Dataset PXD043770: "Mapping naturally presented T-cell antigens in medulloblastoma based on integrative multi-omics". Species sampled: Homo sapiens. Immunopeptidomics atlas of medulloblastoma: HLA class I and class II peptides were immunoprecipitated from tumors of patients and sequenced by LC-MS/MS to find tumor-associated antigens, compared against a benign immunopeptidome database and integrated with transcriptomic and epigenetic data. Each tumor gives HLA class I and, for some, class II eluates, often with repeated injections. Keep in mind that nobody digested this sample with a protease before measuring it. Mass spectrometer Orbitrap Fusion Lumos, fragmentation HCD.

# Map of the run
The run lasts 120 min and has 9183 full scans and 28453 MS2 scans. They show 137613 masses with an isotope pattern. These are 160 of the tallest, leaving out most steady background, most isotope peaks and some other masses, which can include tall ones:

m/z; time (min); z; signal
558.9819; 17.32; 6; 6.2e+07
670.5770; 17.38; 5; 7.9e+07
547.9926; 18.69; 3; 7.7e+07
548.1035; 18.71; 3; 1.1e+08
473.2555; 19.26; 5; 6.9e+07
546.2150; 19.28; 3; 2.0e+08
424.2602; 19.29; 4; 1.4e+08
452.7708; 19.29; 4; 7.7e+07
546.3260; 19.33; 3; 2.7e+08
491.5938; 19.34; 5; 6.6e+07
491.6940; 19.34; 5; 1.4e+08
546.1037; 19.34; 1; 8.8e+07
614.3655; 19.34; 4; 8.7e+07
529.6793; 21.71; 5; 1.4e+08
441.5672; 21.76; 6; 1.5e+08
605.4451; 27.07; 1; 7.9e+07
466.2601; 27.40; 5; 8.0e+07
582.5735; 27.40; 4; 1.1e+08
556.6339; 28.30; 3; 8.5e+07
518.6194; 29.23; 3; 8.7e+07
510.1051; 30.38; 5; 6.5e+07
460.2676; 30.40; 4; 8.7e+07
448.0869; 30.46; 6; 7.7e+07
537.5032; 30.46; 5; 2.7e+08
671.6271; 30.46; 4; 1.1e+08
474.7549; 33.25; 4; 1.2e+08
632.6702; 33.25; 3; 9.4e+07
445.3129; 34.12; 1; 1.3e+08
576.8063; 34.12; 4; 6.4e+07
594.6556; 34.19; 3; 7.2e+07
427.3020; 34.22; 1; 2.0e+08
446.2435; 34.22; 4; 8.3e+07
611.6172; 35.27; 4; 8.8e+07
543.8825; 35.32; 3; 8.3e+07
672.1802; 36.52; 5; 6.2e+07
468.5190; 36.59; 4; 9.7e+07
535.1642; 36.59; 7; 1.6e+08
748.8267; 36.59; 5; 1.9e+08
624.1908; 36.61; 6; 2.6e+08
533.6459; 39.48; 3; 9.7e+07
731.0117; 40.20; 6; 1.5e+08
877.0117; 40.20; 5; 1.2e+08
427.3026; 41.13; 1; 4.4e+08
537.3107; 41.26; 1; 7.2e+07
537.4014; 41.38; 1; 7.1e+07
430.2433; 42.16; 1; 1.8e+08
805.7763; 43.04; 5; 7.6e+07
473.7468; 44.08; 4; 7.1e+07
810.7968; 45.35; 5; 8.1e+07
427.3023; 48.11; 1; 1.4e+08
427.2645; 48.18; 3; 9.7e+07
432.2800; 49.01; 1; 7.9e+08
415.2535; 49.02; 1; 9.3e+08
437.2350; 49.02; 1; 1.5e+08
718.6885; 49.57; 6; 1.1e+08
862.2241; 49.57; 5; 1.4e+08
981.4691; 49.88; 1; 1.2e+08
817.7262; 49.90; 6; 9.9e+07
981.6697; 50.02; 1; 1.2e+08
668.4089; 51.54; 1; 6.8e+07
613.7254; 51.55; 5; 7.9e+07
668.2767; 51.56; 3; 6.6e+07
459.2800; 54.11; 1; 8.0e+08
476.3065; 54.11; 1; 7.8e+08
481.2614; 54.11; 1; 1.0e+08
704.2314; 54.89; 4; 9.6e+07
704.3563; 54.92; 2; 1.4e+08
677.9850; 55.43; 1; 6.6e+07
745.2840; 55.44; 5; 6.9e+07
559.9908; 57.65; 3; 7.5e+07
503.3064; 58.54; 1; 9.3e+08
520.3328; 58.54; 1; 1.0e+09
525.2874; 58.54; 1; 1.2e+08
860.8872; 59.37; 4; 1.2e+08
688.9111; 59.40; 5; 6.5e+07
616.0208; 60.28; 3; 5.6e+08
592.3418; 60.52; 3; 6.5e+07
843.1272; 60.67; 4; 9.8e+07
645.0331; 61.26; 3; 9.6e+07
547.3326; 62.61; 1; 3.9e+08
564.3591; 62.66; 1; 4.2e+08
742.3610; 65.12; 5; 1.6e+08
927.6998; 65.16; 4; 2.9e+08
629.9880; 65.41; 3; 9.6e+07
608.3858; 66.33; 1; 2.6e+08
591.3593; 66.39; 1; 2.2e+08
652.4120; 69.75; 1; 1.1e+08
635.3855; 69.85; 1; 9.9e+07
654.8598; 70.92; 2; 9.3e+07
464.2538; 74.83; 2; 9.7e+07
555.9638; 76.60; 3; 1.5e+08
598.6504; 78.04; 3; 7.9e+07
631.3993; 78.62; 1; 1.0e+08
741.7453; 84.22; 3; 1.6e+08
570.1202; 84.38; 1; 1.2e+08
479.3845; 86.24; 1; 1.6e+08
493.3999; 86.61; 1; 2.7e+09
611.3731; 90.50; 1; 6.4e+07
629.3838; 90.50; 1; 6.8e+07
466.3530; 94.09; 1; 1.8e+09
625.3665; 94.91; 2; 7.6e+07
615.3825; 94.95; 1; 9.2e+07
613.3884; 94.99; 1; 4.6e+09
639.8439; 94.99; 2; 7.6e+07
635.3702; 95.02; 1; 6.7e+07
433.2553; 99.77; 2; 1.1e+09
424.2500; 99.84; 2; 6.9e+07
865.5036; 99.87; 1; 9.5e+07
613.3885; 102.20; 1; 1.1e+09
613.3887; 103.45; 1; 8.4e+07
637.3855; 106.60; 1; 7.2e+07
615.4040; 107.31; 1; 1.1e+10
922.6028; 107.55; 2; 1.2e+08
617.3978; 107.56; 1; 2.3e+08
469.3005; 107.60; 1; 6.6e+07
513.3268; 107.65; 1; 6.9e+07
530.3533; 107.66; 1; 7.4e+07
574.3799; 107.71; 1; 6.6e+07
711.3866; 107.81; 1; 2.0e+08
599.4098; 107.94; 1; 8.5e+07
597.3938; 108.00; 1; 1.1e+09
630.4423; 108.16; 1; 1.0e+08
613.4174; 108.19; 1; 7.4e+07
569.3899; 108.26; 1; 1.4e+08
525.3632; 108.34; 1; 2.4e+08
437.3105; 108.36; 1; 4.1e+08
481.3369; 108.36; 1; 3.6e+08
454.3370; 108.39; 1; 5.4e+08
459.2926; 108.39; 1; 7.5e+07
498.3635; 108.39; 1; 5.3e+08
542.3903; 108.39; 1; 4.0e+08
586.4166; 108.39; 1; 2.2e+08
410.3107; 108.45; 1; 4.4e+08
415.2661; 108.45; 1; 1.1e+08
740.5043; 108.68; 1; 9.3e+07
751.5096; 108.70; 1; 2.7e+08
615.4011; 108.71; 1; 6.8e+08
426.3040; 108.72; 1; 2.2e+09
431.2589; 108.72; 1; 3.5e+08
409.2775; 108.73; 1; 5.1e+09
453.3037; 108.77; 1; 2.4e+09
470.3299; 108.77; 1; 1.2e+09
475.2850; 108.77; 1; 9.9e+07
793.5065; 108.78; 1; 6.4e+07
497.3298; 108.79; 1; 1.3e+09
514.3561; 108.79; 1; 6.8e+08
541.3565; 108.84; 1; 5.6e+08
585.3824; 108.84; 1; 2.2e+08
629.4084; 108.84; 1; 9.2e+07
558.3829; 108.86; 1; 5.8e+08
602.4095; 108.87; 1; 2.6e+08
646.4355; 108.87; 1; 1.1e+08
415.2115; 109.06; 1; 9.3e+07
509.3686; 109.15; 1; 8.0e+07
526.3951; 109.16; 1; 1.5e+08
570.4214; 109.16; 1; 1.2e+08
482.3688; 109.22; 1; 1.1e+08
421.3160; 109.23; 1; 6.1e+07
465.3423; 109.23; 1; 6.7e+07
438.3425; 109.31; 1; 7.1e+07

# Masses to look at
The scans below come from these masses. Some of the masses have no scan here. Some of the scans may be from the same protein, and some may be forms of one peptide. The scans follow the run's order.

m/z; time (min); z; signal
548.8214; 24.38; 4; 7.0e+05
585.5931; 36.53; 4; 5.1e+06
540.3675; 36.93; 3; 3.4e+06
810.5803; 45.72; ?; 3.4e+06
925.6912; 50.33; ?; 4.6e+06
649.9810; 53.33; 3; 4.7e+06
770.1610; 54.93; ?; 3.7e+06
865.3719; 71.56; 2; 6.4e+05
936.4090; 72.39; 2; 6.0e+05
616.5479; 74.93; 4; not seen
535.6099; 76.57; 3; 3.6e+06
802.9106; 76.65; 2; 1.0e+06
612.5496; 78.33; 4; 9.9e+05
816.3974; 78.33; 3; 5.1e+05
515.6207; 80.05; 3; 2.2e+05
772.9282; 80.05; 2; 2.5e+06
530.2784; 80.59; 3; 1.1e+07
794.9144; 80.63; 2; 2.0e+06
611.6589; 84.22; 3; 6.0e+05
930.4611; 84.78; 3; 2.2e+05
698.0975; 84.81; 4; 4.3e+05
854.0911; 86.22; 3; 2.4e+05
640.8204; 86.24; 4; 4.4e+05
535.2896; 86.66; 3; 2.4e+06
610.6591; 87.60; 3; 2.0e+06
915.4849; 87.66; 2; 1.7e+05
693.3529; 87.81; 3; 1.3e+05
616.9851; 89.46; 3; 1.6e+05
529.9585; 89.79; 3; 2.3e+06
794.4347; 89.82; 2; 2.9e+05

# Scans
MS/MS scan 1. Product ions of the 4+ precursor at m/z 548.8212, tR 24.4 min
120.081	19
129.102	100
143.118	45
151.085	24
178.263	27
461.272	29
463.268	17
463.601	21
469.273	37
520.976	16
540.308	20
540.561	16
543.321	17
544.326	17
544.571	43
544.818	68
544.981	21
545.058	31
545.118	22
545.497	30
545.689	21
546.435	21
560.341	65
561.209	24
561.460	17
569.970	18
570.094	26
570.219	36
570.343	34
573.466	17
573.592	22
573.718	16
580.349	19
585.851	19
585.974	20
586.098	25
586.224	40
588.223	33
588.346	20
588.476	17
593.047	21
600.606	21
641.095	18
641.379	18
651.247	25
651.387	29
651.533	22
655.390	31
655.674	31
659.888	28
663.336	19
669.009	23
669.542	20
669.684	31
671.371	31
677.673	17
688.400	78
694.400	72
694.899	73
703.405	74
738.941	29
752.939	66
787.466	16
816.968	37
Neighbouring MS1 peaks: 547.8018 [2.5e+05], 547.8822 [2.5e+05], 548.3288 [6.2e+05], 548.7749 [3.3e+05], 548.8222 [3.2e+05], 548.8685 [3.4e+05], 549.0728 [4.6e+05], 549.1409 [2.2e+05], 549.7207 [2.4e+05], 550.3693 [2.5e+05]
Peak annotations: [(461.272, "y4"), (560.341, "y5"), (688.400, "y6"), (787.466, "y7"), (129.102, "b2^2"), (659.888, "b12^2"), (703.405, "b13^2"), (469.273, "b13^3"), (752.939, "b14^2"), (816.968, "b15^2"), (544.981, "b15^3"), (671.371, "y6-NH3"), (694.400, "b13-H2O^2"), (694.899, "b13-H2O^2 M+1")]
Candidate peptides: {"KKKRGSYRGGSISVQVNSIK": "90%"}

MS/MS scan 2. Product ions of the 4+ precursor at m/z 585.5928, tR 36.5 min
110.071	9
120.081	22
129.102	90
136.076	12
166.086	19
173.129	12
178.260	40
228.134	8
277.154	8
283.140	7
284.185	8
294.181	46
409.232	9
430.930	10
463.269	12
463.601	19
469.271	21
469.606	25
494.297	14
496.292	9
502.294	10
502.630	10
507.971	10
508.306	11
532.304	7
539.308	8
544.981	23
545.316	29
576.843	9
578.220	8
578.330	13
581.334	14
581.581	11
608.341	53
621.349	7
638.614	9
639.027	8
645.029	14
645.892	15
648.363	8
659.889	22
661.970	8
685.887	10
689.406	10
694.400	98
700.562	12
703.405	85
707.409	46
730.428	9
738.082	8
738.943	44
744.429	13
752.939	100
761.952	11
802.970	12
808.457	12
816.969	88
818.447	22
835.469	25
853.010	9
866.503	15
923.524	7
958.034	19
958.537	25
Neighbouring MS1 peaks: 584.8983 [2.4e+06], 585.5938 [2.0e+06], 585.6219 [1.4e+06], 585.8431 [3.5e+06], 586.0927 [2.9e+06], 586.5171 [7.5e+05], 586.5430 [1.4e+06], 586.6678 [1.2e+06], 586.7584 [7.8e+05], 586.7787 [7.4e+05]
Compared with scan 1, this peptide measures about 147.09 Da heavier. Shared peaks include that scan's b2^2, b12^2, b13^2, b13^3, b14^2, b15^2 and b15^3. Shifted by that mass: scan 1's y6 to 835.469 (y7 here).
Peak annotations: [(166.086, "y1"), (294.181, "y2"), (494.297, "y4"), (608.341, "y5"), (707.409, "y6"), (835.469, "y7"), (129.102, "b2^2"), (659.889, "b12^2"), (703.405, "b13^2"), (469.271, "b13^3"), (752.939, "b14^2"), (502.294, "b14^3"), (816.969, "b15^2"), (544.981, "b15^3"), (866.503, "b16^2"), (923.524, "b17^2"), (645.029, "b18^3"), (277.154, "y2-NH3"), (818.447, "y7-NH3"), (409.232, "y7-H2O^2"), (694.400, "b13-H2O^2"), (744.429, "b14-NH3^2"), (808.457, "b15-NH3^2"), (958.034, "b18-H2O^2"), (581.334, "p-NH3^4"), (228.134, "int VQ"), (120.081, "Imm-F"), (136.076, "Imm-Y"), (469.606, "b13^3 M+1"), (502.630, "b14^3 M+1"), (545.316, "b15^3 M+1"), (581.581, "p-NH3^4 M+1"), (958.537, "b18-H2O^2 M+1")]
Candidate peptides: {"KKKRGSYRGGSISVQVNSIKF": "90%"}

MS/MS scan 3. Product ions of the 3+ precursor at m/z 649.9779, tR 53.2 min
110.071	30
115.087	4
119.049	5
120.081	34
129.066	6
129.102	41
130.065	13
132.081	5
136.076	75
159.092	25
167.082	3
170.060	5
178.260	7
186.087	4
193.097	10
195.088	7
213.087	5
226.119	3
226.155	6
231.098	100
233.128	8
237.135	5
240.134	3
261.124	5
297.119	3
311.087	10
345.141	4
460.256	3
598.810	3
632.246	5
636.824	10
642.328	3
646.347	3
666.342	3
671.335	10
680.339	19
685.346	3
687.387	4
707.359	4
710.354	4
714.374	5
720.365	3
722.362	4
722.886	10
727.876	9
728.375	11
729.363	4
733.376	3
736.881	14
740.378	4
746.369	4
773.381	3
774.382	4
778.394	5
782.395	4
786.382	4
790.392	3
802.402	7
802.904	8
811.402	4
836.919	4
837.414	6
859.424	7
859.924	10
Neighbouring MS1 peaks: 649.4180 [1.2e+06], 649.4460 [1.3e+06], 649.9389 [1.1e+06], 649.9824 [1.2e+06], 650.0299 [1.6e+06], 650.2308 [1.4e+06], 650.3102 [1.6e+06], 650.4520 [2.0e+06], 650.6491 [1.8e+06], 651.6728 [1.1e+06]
Peak annotations: [(231.098, "y2"), (345.141, "y3"), (261.124, "b2"), (460.256, "b4"), (687.387, "b6"), (636.824, "b11^2"), (680.339, "b12^2"), (736.881, "b13^2"), (802.402, "b14^2"), (859.424, "b15^2"), (213.087, "y2-H2O"), (671.335, "b12-H2O^2"), (727.876, "b13-H2O^2"), (728.375, "b13-NH3^2"), (233.128, "a2"), (186.087, "int AN"), (226.155, "int PK"), (110.071, "Imm-H"), (136.076, "Imm-Y"), (802.904, "b14^2 M+1"), (859.924, "b15^2 M+1")]
Candidate peptides: {"YPKANIVAYHDSIMNPD": "99%"}

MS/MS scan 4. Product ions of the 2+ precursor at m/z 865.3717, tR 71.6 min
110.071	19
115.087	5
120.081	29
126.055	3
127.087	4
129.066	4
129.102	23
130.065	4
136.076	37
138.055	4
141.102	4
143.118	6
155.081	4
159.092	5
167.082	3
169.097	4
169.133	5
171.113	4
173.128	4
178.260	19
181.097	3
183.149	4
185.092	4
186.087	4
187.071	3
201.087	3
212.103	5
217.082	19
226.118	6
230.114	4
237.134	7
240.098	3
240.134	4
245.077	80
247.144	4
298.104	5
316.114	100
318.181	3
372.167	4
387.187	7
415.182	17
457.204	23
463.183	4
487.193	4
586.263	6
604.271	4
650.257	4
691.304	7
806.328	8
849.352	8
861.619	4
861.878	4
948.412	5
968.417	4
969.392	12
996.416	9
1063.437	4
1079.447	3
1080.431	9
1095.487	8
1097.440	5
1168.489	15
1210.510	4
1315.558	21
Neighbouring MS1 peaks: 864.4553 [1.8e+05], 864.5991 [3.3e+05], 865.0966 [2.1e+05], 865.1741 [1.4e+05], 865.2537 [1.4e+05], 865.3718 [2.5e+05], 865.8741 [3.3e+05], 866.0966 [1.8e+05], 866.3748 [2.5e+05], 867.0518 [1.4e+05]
Peak annotations: [(457.204, "y4"), (604.271, "y5"), (691.304, "y6"), (806.328, "y7"), (969.392, "y8"), (1168.489, "y10"), (1315.558, "y11"), (245.077, "b2"), (316.114, "b3"), (415.182, "b4"), (586.263, "y5-H2O"), (1079.447, "y9-H2O"), (1080.431, "y9-NH3"), (298.104, "b3-H2O"), (217.082, "a2"), (387.187, "a4"), (143.118, "int AV-CO"), (171.113, "int AV"), (201.087, "int EA"), (237.134, "int HV"), (247.144, "int VF"), (318.181, "int AVF"), (372.167, "int SFH"), (487.193, "int DSFH"), (110.071, "Imm-H"), (120.081, "Imm-F"), (136.076, "Imm-Y")]
Candidate peptides: {"DEAVFAQYDSFHVDS": "99%"}

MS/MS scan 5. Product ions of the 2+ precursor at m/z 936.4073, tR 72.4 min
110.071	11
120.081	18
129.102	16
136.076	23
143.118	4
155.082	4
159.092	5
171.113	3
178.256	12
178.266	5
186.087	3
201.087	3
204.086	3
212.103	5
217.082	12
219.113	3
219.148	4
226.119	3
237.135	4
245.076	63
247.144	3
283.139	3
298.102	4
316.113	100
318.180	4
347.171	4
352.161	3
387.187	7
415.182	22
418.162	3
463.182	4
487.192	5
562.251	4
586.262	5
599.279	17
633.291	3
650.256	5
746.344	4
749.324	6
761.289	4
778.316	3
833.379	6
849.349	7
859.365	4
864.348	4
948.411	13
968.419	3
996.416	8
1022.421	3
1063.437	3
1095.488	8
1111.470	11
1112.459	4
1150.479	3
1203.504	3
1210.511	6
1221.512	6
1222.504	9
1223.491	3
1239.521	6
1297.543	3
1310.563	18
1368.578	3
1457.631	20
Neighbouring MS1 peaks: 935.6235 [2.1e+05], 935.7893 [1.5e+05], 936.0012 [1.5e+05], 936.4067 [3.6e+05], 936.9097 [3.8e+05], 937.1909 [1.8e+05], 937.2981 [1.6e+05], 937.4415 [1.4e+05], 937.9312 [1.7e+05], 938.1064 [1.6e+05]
Compared with scan 4, this peptide measures about 142.07 Da heavier. Shared peaks include that scan's b2, b3 and b4. Moved by the same mass: scan 4's y4 to 599.279 (y6 here), y5 to 746.344 (y7 here), y6 to 833.379 (y8 here), y7 to 948.411 (y9 here), y8 to 1111.470 (y10 here).
Peak annotations: [(599.279, "y6"), (746.344, "y7"), (833.379, "y8"), (948.411, "y9"), (1111.470, "y10"), (1239.521, "y11"), (1310.563, "y12"), (1457.631, "y13"), (245.076, "b2"), (316.113, "b3"), (415.182, "b4"), (562.251, "b5"), (633.291, "b6"), (1221.512, "y11-H2O"), (1222.504, "y11-NH3"), (298.102, "b3-H2O"), (217.082, "a2"), (387.187, "a4"), (143.118, "int AV-CO"), (171.113, "int AV"), (201.087, "int EA"), (219.113, "int FA"), (219.148, "int VF-CO"), (237.135, "int HV"), (247.144, "int VF"), (318.180, "int AVF"), (347.171, "int FAQ"), (352.161, "int HVD"), (487.192, "int DSFH"), (110.071, "Imm-H"), (120.081, "Imm-F"), (136.076, "Imm-Y")]
Candidate peptides: {"DEAVFAQYDSFHVDSAA": "99%"}

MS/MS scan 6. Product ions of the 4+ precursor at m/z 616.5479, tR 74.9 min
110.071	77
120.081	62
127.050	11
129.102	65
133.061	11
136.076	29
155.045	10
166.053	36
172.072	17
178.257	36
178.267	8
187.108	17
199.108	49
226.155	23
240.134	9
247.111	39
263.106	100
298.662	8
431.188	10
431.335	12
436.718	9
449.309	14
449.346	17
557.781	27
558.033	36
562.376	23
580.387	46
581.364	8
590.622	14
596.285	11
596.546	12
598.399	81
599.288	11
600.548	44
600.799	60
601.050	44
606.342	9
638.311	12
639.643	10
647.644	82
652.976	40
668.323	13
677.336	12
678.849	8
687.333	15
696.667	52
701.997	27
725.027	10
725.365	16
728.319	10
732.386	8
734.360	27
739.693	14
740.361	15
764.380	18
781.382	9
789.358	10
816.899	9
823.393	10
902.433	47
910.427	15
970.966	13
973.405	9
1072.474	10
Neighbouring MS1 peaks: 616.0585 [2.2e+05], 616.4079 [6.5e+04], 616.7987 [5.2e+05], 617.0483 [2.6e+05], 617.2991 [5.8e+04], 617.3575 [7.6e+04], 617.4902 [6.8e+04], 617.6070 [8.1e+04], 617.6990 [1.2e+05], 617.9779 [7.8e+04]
Peak annotations: [(166.053, "y1"), (263.106, "y2"), (789.358, "y6"), (172.072, "b2"), (728.319, "b7"), (973.405, "b9"), (1072.474, "b10"), (764.380, "b14^2"), (902.433, "b16^2"), (970.966, "b17^2"), (647.644, "b17^3"), (696.667, "b18^3"), (734.360, "b19^3"), (199.108, "y2-CH4SO"), (725.365, "y6-CH4SO"), (155.045, "b2-NH3"), (600.548, "p-CH4SO^4"), (226.155, "int PK"), (110.071, "Imm-H"), (120.081, "Imm-F"), (600.799, "p-CH4SO^4 M+1"), (601.050, "p-CH4SO^4 M+2")]
Candidate peptides: {"GNPKSDEMNVKVLDFEHFLPM[+15.9949]": "99%"}

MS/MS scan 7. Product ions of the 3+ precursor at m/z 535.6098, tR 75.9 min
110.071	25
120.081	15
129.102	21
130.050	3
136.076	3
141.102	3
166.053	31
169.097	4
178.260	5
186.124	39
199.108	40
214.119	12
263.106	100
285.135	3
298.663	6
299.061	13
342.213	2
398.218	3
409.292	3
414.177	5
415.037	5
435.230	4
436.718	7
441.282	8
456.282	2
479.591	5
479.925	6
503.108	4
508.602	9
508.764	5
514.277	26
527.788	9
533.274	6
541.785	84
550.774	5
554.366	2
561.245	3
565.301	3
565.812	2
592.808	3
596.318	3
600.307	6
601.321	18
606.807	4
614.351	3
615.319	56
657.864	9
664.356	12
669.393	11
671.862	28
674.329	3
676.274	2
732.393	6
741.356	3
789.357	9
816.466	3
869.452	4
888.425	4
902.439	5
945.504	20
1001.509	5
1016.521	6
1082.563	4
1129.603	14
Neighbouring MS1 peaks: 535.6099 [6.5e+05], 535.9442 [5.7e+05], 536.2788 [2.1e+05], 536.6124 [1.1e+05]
Compared with scan 6, the neutral mass is about 858.35 Da lighter. The peaks in common include scan 6's y1, y2 and y6. Moved by the same mass, divided by the ion's charge: scan 6's b10 to 214.119 (b2 here), b17^2 to 541.785 (b9^2 here).
Peak annotations: [(166.053, "y1"), (263.106, "y2"), (789.357, "y6"), (214.119, "b2"), (342.213, "b3"), (441.282, "b4"), (554.366, "b5"), (669.393, "b6"), (816.466, "b7"), (945.504, "b8"), (1082.563, "b9"), (541.785, "b9^2"), (615.319, "b10^2"), (671.862, "b11^2"), (199.108, "y2-CH4SO"), (596.318, "y5-CH4SO"), (533.274, "b9-NH3^2"), (606.807, "b10-NH3^2"), (186.124, "a2"), (514.277, "p-CH4SO^3"), (285.135, "int HF"), (398.218, "int HFL"), (414.177, "int FEH"), (456.282, "int KVLD"), (561.245, "int FEHF"), (110.071, "Imm-H"), (120.081, "Imm-F")]
Candidate peptides: {"NVKVLDFEHFLPM[+15.9949]": "99%"}

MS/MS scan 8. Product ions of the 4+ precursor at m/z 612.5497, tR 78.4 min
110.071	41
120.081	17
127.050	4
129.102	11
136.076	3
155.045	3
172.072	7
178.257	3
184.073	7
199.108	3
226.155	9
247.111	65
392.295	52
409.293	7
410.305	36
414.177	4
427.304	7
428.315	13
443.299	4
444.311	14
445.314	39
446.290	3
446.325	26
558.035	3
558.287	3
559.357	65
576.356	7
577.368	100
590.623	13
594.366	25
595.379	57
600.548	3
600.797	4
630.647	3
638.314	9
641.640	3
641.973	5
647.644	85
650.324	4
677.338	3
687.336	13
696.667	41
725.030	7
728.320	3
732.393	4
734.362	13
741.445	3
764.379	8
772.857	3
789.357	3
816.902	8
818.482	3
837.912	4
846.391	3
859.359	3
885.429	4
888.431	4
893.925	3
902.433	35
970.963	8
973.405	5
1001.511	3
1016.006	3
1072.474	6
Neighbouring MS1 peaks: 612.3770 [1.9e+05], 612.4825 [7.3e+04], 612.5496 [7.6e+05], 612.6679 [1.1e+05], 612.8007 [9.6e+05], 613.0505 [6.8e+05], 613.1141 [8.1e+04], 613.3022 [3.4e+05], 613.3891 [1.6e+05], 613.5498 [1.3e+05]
Against scan 6, the neutral mass is about 15.99 Da lighter. The peaks in common include scan 6's b9, b10, b14^2, b16^2, b17^2, b17^3, b18^3 and b19^3. Moved by the same mass: scan 6's y2 to 247.111.
Peak annotations: [(247.111, "y2"), (172.072, "b2"), (728.320, "b7"), (859.359, "b8"), (973.405, "b9"), (1072.474, "b10"), (650.324, "b12^2"), (764.379, "b14^2"), (837.912, "b15^2"), (902.433, "b16^2"), (970.963, "b17^2"), (647.644, "b17^3"), (696.667, "b18^3"), (734.362, "b19^3"), (155.045, "b2-NH3"), (893.925, "b16-NH3^2"), (414.177, "int FEH"), (110.071, "Imm-H"), (120.081, "Imm-F")]
Candidate peptides: {"GNPKSDEMNVKVLDFEHFLPM": "99%"}

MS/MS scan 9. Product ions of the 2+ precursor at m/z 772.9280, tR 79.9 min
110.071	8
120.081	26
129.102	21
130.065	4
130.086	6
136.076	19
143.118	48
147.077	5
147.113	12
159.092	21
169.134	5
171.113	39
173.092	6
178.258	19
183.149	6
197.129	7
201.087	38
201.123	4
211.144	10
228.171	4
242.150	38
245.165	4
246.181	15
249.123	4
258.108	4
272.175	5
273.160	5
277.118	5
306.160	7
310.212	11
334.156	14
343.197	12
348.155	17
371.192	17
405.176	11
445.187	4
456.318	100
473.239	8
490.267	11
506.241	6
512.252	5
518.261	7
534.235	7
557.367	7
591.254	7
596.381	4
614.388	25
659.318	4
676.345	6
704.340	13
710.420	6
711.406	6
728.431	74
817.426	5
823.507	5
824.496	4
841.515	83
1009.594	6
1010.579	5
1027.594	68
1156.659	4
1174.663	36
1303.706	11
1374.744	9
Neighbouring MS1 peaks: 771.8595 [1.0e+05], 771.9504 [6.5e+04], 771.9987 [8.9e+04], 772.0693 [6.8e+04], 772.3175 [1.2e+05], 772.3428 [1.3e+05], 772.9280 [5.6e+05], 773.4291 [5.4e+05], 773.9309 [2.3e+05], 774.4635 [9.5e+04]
Peak annotations: [(147.113, "y1"), (246.181, "y2"), (456.318, "y4"), (557.367, "y5"), (614.388, "y6"), (728.431, "y7"), (841.515, "y8"), (1027.594, "y9"), (1174.663, "y10"), (1303.706, "y11"), (1374.744, "y12"), (171.113, "b2"), (242.150, "b3"), (371.192, "b4"), (518.261, "b5"), (704.340, "b6"), (817.426, "b7"), (129.102, "y1-H2O"), (130.086, "y1-NH3"), (228.171, "y2-H2O"), (596.381, "y6-H2O"), (710.420, "y7-H2O"), (711.406, "y7-NH3"), (823.507, "y8-H2O"), (824.496, "y8-NH3"), (1156.659, "y10-H2O"), (143.118, "a2"), (343.197, "a4"), (490.267, "a5"), (676.345, "a6"), (173.092, "int AE-CO"), (183.149, "int PL-CO"), (201.087, "int AE"), (211.144, "int PL"), (249.123, "int EF-CO"), (277.118, "int EF"), (306.160, "int FW-CO"), (310.212, "int PLV"), (334.156, "int FW"), (348.155, "int AEF"), (534.235, "int AEFW"), (120.081, "Imm-F"), (159.092, "Imm-W")]
Candidate peptides: {"GIAEFWINGTPLVK": "99%"}

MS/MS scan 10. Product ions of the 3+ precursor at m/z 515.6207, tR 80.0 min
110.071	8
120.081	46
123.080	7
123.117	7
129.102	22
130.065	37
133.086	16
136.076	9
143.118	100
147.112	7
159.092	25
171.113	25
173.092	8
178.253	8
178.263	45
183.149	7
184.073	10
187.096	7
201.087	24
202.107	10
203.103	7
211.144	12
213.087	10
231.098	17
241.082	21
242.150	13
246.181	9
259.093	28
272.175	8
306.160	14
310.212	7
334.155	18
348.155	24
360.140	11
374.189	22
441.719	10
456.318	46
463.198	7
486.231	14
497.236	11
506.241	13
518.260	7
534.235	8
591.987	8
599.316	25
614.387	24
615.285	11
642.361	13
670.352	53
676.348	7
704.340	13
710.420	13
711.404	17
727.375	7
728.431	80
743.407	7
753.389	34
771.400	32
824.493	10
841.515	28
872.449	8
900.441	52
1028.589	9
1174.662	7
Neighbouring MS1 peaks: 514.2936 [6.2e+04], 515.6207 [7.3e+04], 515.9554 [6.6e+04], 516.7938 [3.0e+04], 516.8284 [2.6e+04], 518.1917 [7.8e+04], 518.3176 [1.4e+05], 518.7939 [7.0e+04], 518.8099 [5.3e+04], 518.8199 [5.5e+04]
Same neutral mass as scan 9, at another charge and at about the same time. The peaks in common include scan 9's b6, y1, y2, y4, y6, y7, y8 and y10.
Peak annotations: [(147.112, "y1"), (246.181, "y2"), (456.318, "y4"), (614.387, "y6"), (728.431, "y7"), (841.515, "y8"), (1174.662, "y10"), (171.113, "b2"), (242.150, "b3"), (518.260, "b5"), (704.340, "b6"), (129.102, "y1-H2O"), (710.420, "y7-H2O"), (711.404, "y7-NH3"), (824.493, "y8-NH3"), (143.118, "a2"), (676.348, "a6"), (310.212, "int PLV"), (348.155, "int AEF"), (463.198, "int EFW"), (534.235, "int AEFW"), (120.081, "Imm-F"), (159.092, "Imm-W")]
Candidate peptides: {"GIAEFWINGTPLVK": "99%"}

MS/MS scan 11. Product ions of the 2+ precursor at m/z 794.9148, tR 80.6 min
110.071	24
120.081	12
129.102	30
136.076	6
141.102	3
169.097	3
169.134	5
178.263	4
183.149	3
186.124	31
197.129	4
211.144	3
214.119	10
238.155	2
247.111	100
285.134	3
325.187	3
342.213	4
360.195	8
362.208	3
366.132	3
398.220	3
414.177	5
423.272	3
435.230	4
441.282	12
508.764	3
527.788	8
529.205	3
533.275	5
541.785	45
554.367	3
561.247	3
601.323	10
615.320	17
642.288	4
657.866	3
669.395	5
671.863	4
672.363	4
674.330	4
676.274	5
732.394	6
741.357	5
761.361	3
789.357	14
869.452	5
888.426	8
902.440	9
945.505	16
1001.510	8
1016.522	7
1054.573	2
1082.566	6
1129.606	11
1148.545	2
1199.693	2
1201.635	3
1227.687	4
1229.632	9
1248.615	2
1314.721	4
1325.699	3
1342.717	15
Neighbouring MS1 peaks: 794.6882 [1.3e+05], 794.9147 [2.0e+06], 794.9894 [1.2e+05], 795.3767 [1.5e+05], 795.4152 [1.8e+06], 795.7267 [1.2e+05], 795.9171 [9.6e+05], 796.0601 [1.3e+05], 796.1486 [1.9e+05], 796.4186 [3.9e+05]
Against scan 7, this peptide measures about 15.99 Da lighter. Recurring here: scan 7's b4, b5, b6, b8, b9, b9^2, b10^2 and b11^2. Moved by the same mass: scan 7's y2 to 247.111.
Peak annotations: [(247.111, "y2"), (360.195, "y3"), (1148.545, "y9"), (214.119, "b2"), (342.213, "b3"), (441.282, "b4"), (554.367, "b5"), (669.395, "b6"), (945.505, "b8"), (1082.566, "b9"), (541.785, "b9^2"), (1229.632, "b10"), (615.320, "b10^2"), (1342.717, "b11"), (671.863, "b11^2"), (325.187, "b3-NH3"), (423.272, "b4-H2O"), (533.275, "b9-NH3^2"), (1325.699, "b11-NH3"), (186.124, "a2"), (1054.573, "a9"), (1201.635, "a10"), (1314.721, "a11"), (183.149, "int LP-CO"), (211.144, "int LP"), (285.134, "int HF"), (398.220, "int HFL"), (414.177, "int FEH"), (529.205, "int DFEH"), (561.247, "int FEHF"), (110.071, "Imm-H"), (120.081, "Imm-F"), (672.363, "b11^2 M+1")]
Candidate peptides: {"NVKVLDFEHFLPM": "99%"}

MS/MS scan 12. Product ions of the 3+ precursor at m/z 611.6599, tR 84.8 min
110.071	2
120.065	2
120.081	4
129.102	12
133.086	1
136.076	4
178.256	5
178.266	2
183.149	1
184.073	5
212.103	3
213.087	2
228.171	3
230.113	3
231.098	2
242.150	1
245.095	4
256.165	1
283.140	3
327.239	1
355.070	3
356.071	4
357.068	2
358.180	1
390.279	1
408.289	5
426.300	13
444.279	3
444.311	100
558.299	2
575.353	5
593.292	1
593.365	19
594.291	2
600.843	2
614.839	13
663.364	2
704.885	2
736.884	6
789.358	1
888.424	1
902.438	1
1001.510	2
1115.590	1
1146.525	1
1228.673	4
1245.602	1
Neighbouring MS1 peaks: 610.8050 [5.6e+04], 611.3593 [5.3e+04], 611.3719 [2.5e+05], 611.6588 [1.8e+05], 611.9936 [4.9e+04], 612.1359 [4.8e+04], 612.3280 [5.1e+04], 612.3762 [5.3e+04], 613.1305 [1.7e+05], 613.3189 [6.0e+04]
Peak annotations: [(120.065, "y1"), (228.171, "b2"), (327.239, "b3"), (1115.590, "b9"), (558.299, "b9^2"), (1228.673, "b10"), (614.839, "b10^2"), (663.364, "b11^2"), (736.884, "b12^2"), (230.113, "y2-H2O"), (231.098, "y2-NH3"), (110.071, "Imm-H"), (120.081, "Imm-F")]
Candidate peptides: {"VKVLDFEHFLPM[+15.9949]LQT": "99%"}

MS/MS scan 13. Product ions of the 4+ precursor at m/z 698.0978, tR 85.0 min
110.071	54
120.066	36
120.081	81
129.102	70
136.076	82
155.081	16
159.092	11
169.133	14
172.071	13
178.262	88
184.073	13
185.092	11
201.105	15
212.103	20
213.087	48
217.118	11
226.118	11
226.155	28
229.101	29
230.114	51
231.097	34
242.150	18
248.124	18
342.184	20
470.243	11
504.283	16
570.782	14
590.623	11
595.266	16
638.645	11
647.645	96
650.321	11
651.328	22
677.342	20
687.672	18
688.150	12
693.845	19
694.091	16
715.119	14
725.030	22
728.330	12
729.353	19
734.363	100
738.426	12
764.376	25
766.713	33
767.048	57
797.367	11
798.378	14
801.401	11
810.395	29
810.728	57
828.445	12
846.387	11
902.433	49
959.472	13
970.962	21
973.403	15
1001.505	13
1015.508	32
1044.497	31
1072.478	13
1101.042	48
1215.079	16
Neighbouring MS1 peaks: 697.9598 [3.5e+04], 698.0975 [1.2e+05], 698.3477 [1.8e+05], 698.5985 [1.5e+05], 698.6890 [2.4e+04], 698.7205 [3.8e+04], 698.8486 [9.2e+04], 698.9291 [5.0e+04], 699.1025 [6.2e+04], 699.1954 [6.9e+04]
Against scan 8, this peptide measures about 342.19 Da heavier. The peaks in common include scan 8's b9, b10, b12^2, b14^2, b16^2, b17^2, b17^3 and b19^3.
Peak annotations: [(120.066, "y1"), (248.124, "y2"), (172.071, "b2"), (728.330, "b7"), (973.403, "b9"), (1072.478, "b10"), (650.321, "b12^2"), (764.376, "b14^2"), (902.433, "b16^2"), (970.962, "b17^2"), (647.645, "b17^3"), (1044.497, "b18^2"), (1101.042, "b19^2"), (734.363, "b19^3"), (766.713, "b20^3"), (1215.079, "b21^2"), (810.395, "b21^3"), (230.114, "y2-H2O"), (231.097, "y2-NH3"), (693.845, "p-NH3^4"), (201.105, "int PM-CO"), (212.103, "int NP"), (226.155, "int PK"), (229.101, "int PM"), (242.150, "int LQ"), (342.184, "int LPM"), (470.243, "int PMLQ"), (110.071, "Imm-H"), (120.081, "Imm-F"), (694.091, "p-NH3^4 M+1"), (767.048, "b20^3 M+1"), (810.728, "b21^3 M+1")]
Candidate peptides: {"GNPKSDEMNVKVLDFEHFLPMLQT": "99%"}

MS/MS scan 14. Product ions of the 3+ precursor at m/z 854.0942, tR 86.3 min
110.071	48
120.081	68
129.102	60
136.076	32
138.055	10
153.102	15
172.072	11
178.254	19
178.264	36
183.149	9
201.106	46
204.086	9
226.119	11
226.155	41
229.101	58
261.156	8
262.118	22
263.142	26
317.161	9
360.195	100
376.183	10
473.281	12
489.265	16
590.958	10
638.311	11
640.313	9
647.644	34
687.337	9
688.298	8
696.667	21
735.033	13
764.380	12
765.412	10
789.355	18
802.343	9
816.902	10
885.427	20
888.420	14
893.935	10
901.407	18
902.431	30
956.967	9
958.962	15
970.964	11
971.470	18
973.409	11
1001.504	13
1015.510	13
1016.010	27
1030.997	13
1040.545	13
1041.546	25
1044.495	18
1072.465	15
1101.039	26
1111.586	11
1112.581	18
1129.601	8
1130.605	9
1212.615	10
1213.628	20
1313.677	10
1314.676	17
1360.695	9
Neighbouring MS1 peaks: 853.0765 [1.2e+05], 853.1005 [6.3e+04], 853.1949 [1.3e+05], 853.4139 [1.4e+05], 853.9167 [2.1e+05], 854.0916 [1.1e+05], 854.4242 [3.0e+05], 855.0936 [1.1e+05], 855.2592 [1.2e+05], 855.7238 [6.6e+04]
Compared with scan 8, this peptide measures about 113.09 Da heavier. Shared peaks include that scan's b2, b9, b10, b14^2, b16^2 and b17^2. Shifted by that mass: that scan's y2 to 360.195 (y3 here).
Peak annotations: [(263.142, "y2"), (360.195, "y3"), (473.281, "y4"), (1360.695, "y11"), (172.072, "b2"), (973.409, "b9"), (1072.465, "b10"), (764.380, "b14^2"), (902.431, "b16^2"), (970.964, "b17^2"), (1044.495, "b18^2"), (1101.039, "b19^2"), (1015.510, "y8-H2O"), (688.298, "int PKSDEM"), (110.071, "Imm-H"), (120.081, "Imm-F"), (971.470, "b17^2 M+1")]
Candidate peptides: {"GNPKSDEMNVKVLDFEHFLPML": "90%"}
Probably co-isolated: GGFMTTAFQYIIDNK (2+), giving y2 261.156, b3 262.118, y3 376.183, y4 489.265, y6 765.412, y8 1040.545, y9 1111.586, y11 1313.677

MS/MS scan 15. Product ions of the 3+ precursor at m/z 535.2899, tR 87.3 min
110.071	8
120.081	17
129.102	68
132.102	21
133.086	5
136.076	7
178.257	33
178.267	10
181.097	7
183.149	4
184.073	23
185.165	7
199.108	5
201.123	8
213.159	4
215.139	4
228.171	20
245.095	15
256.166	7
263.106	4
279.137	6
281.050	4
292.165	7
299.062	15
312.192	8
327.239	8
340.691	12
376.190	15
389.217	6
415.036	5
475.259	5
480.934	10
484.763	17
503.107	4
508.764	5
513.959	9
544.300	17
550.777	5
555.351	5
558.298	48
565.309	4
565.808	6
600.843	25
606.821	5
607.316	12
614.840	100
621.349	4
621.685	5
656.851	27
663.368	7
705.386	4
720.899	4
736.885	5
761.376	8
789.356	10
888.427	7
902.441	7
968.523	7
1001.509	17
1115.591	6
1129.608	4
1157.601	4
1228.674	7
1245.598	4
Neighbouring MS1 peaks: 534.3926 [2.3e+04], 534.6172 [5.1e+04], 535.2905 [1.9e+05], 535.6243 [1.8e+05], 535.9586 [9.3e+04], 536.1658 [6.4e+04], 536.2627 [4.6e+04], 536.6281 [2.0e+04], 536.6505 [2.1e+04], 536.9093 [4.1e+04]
Against scan 12, this peptide measures about 229.11 Da lighter. The peaks in common include that scan's b2, b3, b9, b9^2, b10, b10^2, b11^2 and b12^2.
Peak annotations: [(132.102, "y1"), (279.137, "y2"), (376.190, "y3"), (902.441, "y7"), (228.171, "b2"), (327.239, "b3"), (555.351, "b5"), (968.523, "b8"), (484.763, "b8^2"), (1115.591, "b9"), (558.298, "b9^2"), (1228.674, "b10"), (614.840, "b10^2"), (663.368, "b11^2"), (736.885, "b12^2"), (215.139, "y2-CH4SO"), (312.192, "y3-CH4SO"), (513.959, "p-CH4SO^3"), (110.071, "Imm-H"), (120.081, "Imm-F")]
Candidate peptides: {"VKVLDFEHFLPM[+15.9949]L": "99%"}

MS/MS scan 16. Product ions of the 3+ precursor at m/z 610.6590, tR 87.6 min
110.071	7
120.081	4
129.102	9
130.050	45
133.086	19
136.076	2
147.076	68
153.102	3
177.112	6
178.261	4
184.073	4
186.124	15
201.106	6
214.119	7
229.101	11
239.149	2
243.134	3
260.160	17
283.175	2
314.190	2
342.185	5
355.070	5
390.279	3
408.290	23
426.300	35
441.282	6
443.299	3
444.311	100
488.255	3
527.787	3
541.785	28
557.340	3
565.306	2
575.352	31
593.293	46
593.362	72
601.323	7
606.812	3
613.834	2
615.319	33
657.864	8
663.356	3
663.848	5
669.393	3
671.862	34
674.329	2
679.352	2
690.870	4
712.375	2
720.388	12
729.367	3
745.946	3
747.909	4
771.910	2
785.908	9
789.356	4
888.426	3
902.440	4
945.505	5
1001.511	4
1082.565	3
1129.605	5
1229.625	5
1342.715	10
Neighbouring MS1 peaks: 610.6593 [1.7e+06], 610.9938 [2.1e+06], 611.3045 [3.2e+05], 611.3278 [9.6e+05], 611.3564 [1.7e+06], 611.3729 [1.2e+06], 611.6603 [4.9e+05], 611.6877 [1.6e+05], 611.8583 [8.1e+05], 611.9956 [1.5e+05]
Relative to scan 11, this peptide measures about 241.14 Da heavier. The peaks in common include scan 11's b6, b8, b9, b9^2, b10, b10^2, b11 and b11^2. Shifted by that mass: that scan's y2 to 488.255 (y4 here).
Peak annotations: [(147.076, "y1"), (260.160, "y2"), (488.255, "y4"), (214.119, "b2"), (441.282, "b4"), (669.393, "b6"), (945.505, "b8"), (1082.565, "b9"), (541.785, "b9^2"), (1229.625, "b10"), (615.319, "b10^2"), (1342.715, "b11"), (671.862, "b11^2"), (720.388, "b12^2"), (785.908, "b13^2"), (130.050, "y1-NH3"), (243.134, "y2-NH3"), (606.812, "b10-NH3^2"), (186.124, "a2"), (201.106, "int PM-CO"), (229.101, "int PM"), (342.185, "int LPM"), (110.071, "Imm-H"), (120.081, "Imm-F")]
Candidate peptides: {"NVKVLDFEHFLPMLQ": "99%"}

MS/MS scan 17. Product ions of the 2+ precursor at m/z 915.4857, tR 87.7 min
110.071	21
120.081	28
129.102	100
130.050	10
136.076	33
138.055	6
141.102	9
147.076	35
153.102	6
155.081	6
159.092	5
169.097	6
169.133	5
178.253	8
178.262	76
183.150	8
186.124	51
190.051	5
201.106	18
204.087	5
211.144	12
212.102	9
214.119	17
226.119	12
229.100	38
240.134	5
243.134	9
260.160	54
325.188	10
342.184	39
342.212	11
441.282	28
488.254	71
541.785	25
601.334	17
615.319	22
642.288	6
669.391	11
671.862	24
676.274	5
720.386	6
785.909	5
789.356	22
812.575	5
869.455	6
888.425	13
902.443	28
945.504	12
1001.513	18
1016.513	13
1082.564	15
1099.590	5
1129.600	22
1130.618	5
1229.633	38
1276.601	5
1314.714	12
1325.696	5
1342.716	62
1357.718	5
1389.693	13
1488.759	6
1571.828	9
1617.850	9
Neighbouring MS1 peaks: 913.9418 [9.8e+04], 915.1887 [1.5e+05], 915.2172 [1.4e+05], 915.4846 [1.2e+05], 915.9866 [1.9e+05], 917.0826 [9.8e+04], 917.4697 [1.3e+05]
The same neutral mass as scan 16, at another charge and at about the same time. Recurring here: scan 16's b10^2, b11, b11^2, b12^2, b13^2, y1, y2 and y4.
Peak annotations: [(147.076, "y1"), (260.160, "y2"), (488.254, "y4"), (601.334, "y5"), (1276.601, "y10"), (1389.693, "y11"), (1488.759, "y12"), (214.119, "b2"), (342.212, "b3"), (441.282, "b4"), (669.391, "b6"), (945.504, "b8"), (1082.564, "b9"), (541.785, "b9^2"), (1229.633, "b10"), (615.319, "b10^2"), (1342.716, "b11"), (671.862, "b11^2"), (720.386, "b12^2"), (785.909, "b13^2"), (130.050, "y1-NH3"), (243.134, "y2-NH3"), (325.188, "b3-NH3"), (1325.696, "b11-NH3"), (186.124, "a2"), (1314.714, "a11"), (183.150, "int LP-CO"), (201.106, "int PM-CO"), (211.144, "int LP"), (229.100, "int PM"), (342.184, "int LPM"), (110.071, "Imm-H"), (120.081, "Imm-F")]
Candidate peptides: {"NVKVLDFEHFLPMLQ": "99%"}

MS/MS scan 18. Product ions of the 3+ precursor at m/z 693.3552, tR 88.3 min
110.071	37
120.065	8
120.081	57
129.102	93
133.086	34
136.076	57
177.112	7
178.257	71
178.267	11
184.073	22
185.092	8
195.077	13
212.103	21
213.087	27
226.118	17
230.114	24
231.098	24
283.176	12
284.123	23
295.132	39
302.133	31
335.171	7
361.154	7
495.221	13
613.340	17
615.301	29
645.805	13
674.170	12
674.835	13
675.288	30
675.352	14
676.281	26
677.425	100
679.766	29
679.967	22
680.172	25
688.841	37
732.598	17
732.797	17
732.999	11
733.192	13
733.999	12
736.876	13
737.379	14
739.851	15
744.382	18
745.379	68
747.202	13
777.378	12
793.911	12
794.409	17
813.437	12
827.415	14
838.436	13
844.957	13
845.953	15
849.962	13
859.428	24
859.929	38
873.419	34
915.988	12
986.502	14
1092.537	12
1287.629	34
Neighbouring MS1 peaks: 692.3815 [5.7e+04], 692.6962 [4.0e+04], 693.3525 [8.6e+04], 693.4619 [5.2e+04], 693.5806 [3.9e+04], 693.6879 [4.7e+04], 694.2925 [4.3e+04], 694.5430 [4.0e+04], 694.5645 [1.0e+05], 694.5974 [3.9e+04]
Against scan 13, this peptide measures about 711.32 Da lighter. The peaks in common include that scan's y1. Moved by the same mass, divided by the ion's charge: that scan's b10 to 361.154 (b3 here), b17^2 to 615.301 (b10^2 here), b18^2 to 688.841 (b11^2 here), b19^2 to 745.379 (b12^2 here), b21^2 to 859.428 (b14^2 here).
Peak annotations: [(120.065, "y1"), (361.154, "b3"), (1092.537, "b9"), (615.301, "b10^2"), (688.841, "b11^2"), (745.379, "b12^2"), (793.911, "b13^2"), (859.428, "b14^2"), (230.114, "y2-H2O"), (231.098, "y2-NH3"), (110.071, "Imm-H"), (120.081, "Imm-F"), (794.409, "b13^2 M+1"), (859.929, "b14^2 M+1")]
Candidate peptides: {"M[+15.9949]NVKVLDFEHFLPMLQT": "99%"}

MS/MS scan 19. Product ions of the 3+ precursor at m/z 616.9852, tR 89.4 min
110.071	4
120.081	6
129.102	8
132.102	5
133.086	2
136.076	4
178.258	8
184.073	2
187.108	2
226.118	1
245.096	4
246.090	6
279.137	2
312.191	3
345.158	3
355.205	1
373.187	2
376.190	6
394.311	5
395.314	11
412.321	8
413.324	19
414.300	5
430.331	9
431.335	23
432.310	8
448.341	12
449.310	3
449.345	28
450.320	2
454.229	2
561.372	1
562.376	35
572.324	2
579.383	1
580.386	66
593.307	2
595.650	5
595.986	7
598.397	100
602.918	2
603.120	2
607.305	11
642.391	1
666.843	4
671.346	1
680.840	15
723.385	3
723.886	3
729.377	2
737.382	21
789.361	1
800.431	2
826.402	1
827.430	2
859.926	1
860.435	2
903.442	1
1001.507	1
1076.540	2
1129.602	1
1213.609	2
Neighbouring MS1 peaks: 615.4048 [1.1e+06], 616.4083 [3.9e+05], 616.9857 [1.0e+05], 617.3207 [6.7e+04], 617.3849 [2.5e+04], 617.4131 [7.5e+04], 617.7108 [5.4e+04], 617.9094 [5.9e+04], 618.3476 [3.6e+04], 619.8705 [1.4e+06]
Relative to scan 15, this peptide measures about 245.09 Da heavier. Recurring here: that scan's y1, y2 and y3. Moved by the same mass, divided by the ion's charge: scan 15's b3 to 572.324 (b5 here), b5 to 800.431 (b7 here), b8 to 1213.609 (b10 here), b8^2 to 607.305 (b10^2 here), b9^2 to 680.840 (b11^2 here).
Peak annotations: [(132.102, "y1"), (279.137, "y2"), (376.190, "y3"), (246.090, "b2"), (345.158, "b3"), (572.324, "b5"), (800.431, "b7"), (1076.540, "b9"), (1213.609, "b10"), (607.305, "b10^2"), (680.840, "b11^2"), (737.382, "b12^2"), (312.191, "y3-CH4SO"), (595.650, "p-CH4SO^3"), (110.071, "Imm-H"), (120.081, "Imm-F"), (595.986, "p-CH4SO^3 M+1")]
Candidate peptides: {"MNVKVLDFEHFLPM[+15.9949]L": "99%"}

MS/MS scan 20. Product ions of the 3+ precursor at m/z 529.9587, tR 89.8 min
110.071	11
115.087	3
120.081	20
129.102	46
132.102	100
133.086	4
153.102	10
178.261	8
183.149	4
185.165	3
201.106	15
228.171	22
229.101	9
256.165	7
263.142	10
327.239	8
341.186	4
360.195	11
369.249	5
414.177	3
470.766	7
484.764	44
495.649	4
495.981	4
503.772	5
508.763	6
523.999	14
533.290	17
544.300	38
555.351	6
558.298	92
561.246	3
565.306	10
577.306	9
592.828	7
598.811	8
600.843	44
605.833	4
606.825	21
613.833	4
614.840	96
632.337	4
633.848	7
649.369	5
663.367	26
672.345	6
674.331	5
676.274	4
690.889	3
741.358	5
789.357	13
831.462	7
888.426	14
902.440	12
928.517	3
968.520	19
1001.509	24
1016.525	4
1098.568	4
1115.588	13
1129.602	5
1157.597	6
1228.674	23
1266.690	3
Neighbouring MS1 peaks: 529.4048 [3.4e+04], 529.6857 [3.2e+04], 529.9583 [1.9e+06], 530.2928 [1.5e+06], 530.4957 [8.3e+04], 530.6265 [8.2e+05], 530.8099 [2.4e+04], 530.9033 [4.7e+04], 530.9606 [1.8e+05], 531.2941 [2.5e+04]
Against scan 15, the neutral mass is about 15.99 Da lighter. The peaks in common include that scan's b8, b8^2, b9, b9^2, b10, b10^2, b11^2 and y1. Moved by the same mass: scan 15's y2 to 263.142, y3 to 360.195.
Peak annotations: [(132.102, "y1"), (263.142, "y2"), (360.195, "y3"), (228.171, "b2"), (327.239, "b3"), (555.351, "b5"), (831.462, "b7"), (968.520, "b8"), (484.764, "b8^2"), (1115.588, "b9"), (558.298, "b9^2"), (1228.674, "b10"), (614.840, "b10^2"), (663.367, "b11^2"), (1098.568, "b9-NH3"), (605.833, "b10-H2O^2"), (201.106, "int PM-CO"), (229.101, "int PM"), (414.177, "int FEH"), (561.246, "int FEHF"), (110.071, "Imm-H"), (120.081, "Imm-F")]
Candidate peptides: {"VKVLDFEHFLPML": "99%"}

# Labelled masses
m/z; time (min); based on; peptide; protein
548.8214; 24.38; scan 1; KKKRGSYRGGSISVQVNSIK; NOLC1
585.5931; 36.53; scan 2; KKKRGSYRGGSISVQVNSIKF; NOLC1
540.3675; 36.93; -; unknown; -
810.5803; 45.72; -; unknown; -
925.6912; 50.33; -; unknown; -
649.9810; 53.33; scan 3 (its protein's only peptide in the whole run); YPKANIVAYHDSIMNPD; UBA2 (rests on one peptide)
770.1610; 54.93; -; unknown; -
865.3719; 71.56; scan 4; DEAVFAQYDSFHVDS; TNXB
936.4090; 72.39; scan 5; DEAVFAQYDSFHVDSAA; TNXB
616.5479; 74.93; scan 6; GNPKSDEMNVKVLDFEHFLPM[+15.9949]; MYL6
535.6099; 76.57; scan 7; NVKVLDFEHFLPM[+15.9949]; MYL6
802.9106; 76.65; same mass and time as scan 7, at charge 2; NVKVLDFEHFLPM[+15.9949]; MYL6
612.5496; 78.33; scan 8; GNPKSDEMNVKVLDFEHFLPM; MYL6
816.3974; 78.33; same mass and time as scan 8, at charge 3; GNPKSDEMNVKVLDFEHFLPM; MYL6
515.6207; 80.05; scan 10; GIAEFWINGTPLVK; APCS
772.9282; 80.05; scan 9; GIAEFWINGTPLVK; APCS
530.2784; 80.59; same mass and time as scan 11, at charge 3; NVKVLDFEHFLPM; MYL6
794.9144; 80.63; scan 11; NVKVLDFEHFLPM; MYL6
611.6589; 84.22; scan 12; VKVLDFEHFLPM[+15.9949]LQT; MYL6
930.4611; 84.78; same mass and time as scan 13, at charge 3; GNPKSDEMNVKVLDFEHFLPMLQT; MYL6
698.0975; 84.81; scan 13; GNPKSDEMNVKVLDFEHFLPMLQT; MYL6
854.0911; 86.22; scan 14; GNPKSDEMNVKVLDFEHFLPML; MYL6
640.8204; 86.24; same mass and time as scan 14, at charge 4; GNPKSDEMNVKVLDFEHFLPML; MYL6
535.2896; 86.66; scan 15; VKVLDFEHFLPM[+15.9949]L; MYL6
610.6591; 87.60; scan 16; NVKVLDFEHFLPMLQ; MYL6
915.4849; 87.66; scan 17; NVKVLDFEHFLPMLQ; MYL6
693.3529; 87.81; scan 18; M[+15.9949]NVKVLDFEHFLPMLQT; MYL6
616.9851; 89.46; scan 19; MNVKVLDFEHFLPM[+15.9949]L; MYL6
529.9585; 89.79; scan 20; VKVLDFEHFLPML; MYL6
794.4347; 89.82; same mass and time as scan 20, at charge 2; VKVLDFEHFLPML; MYL6

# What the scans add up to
- Scans 1 and 2: 2 peptides of Nucleolar and coiled-body phosphoprotein 1 (NOLC1, Q14978). These scans cover residues 676-696 of its 699 residues.
- Scans 4 and 5: 2 peptides of Tenascin-X (TNXB, P22105). These scans cover residues 4126-4142 of its 4244 residues.
- Scans 6, 7, 8, 11, 12, 13, 14, 15, 16, 17, 18, 19 and 20: 9 peptides of Myosin light polypeptide 6 (MYL6, P60660). These scans cover residues 53-76 of its 151 residues.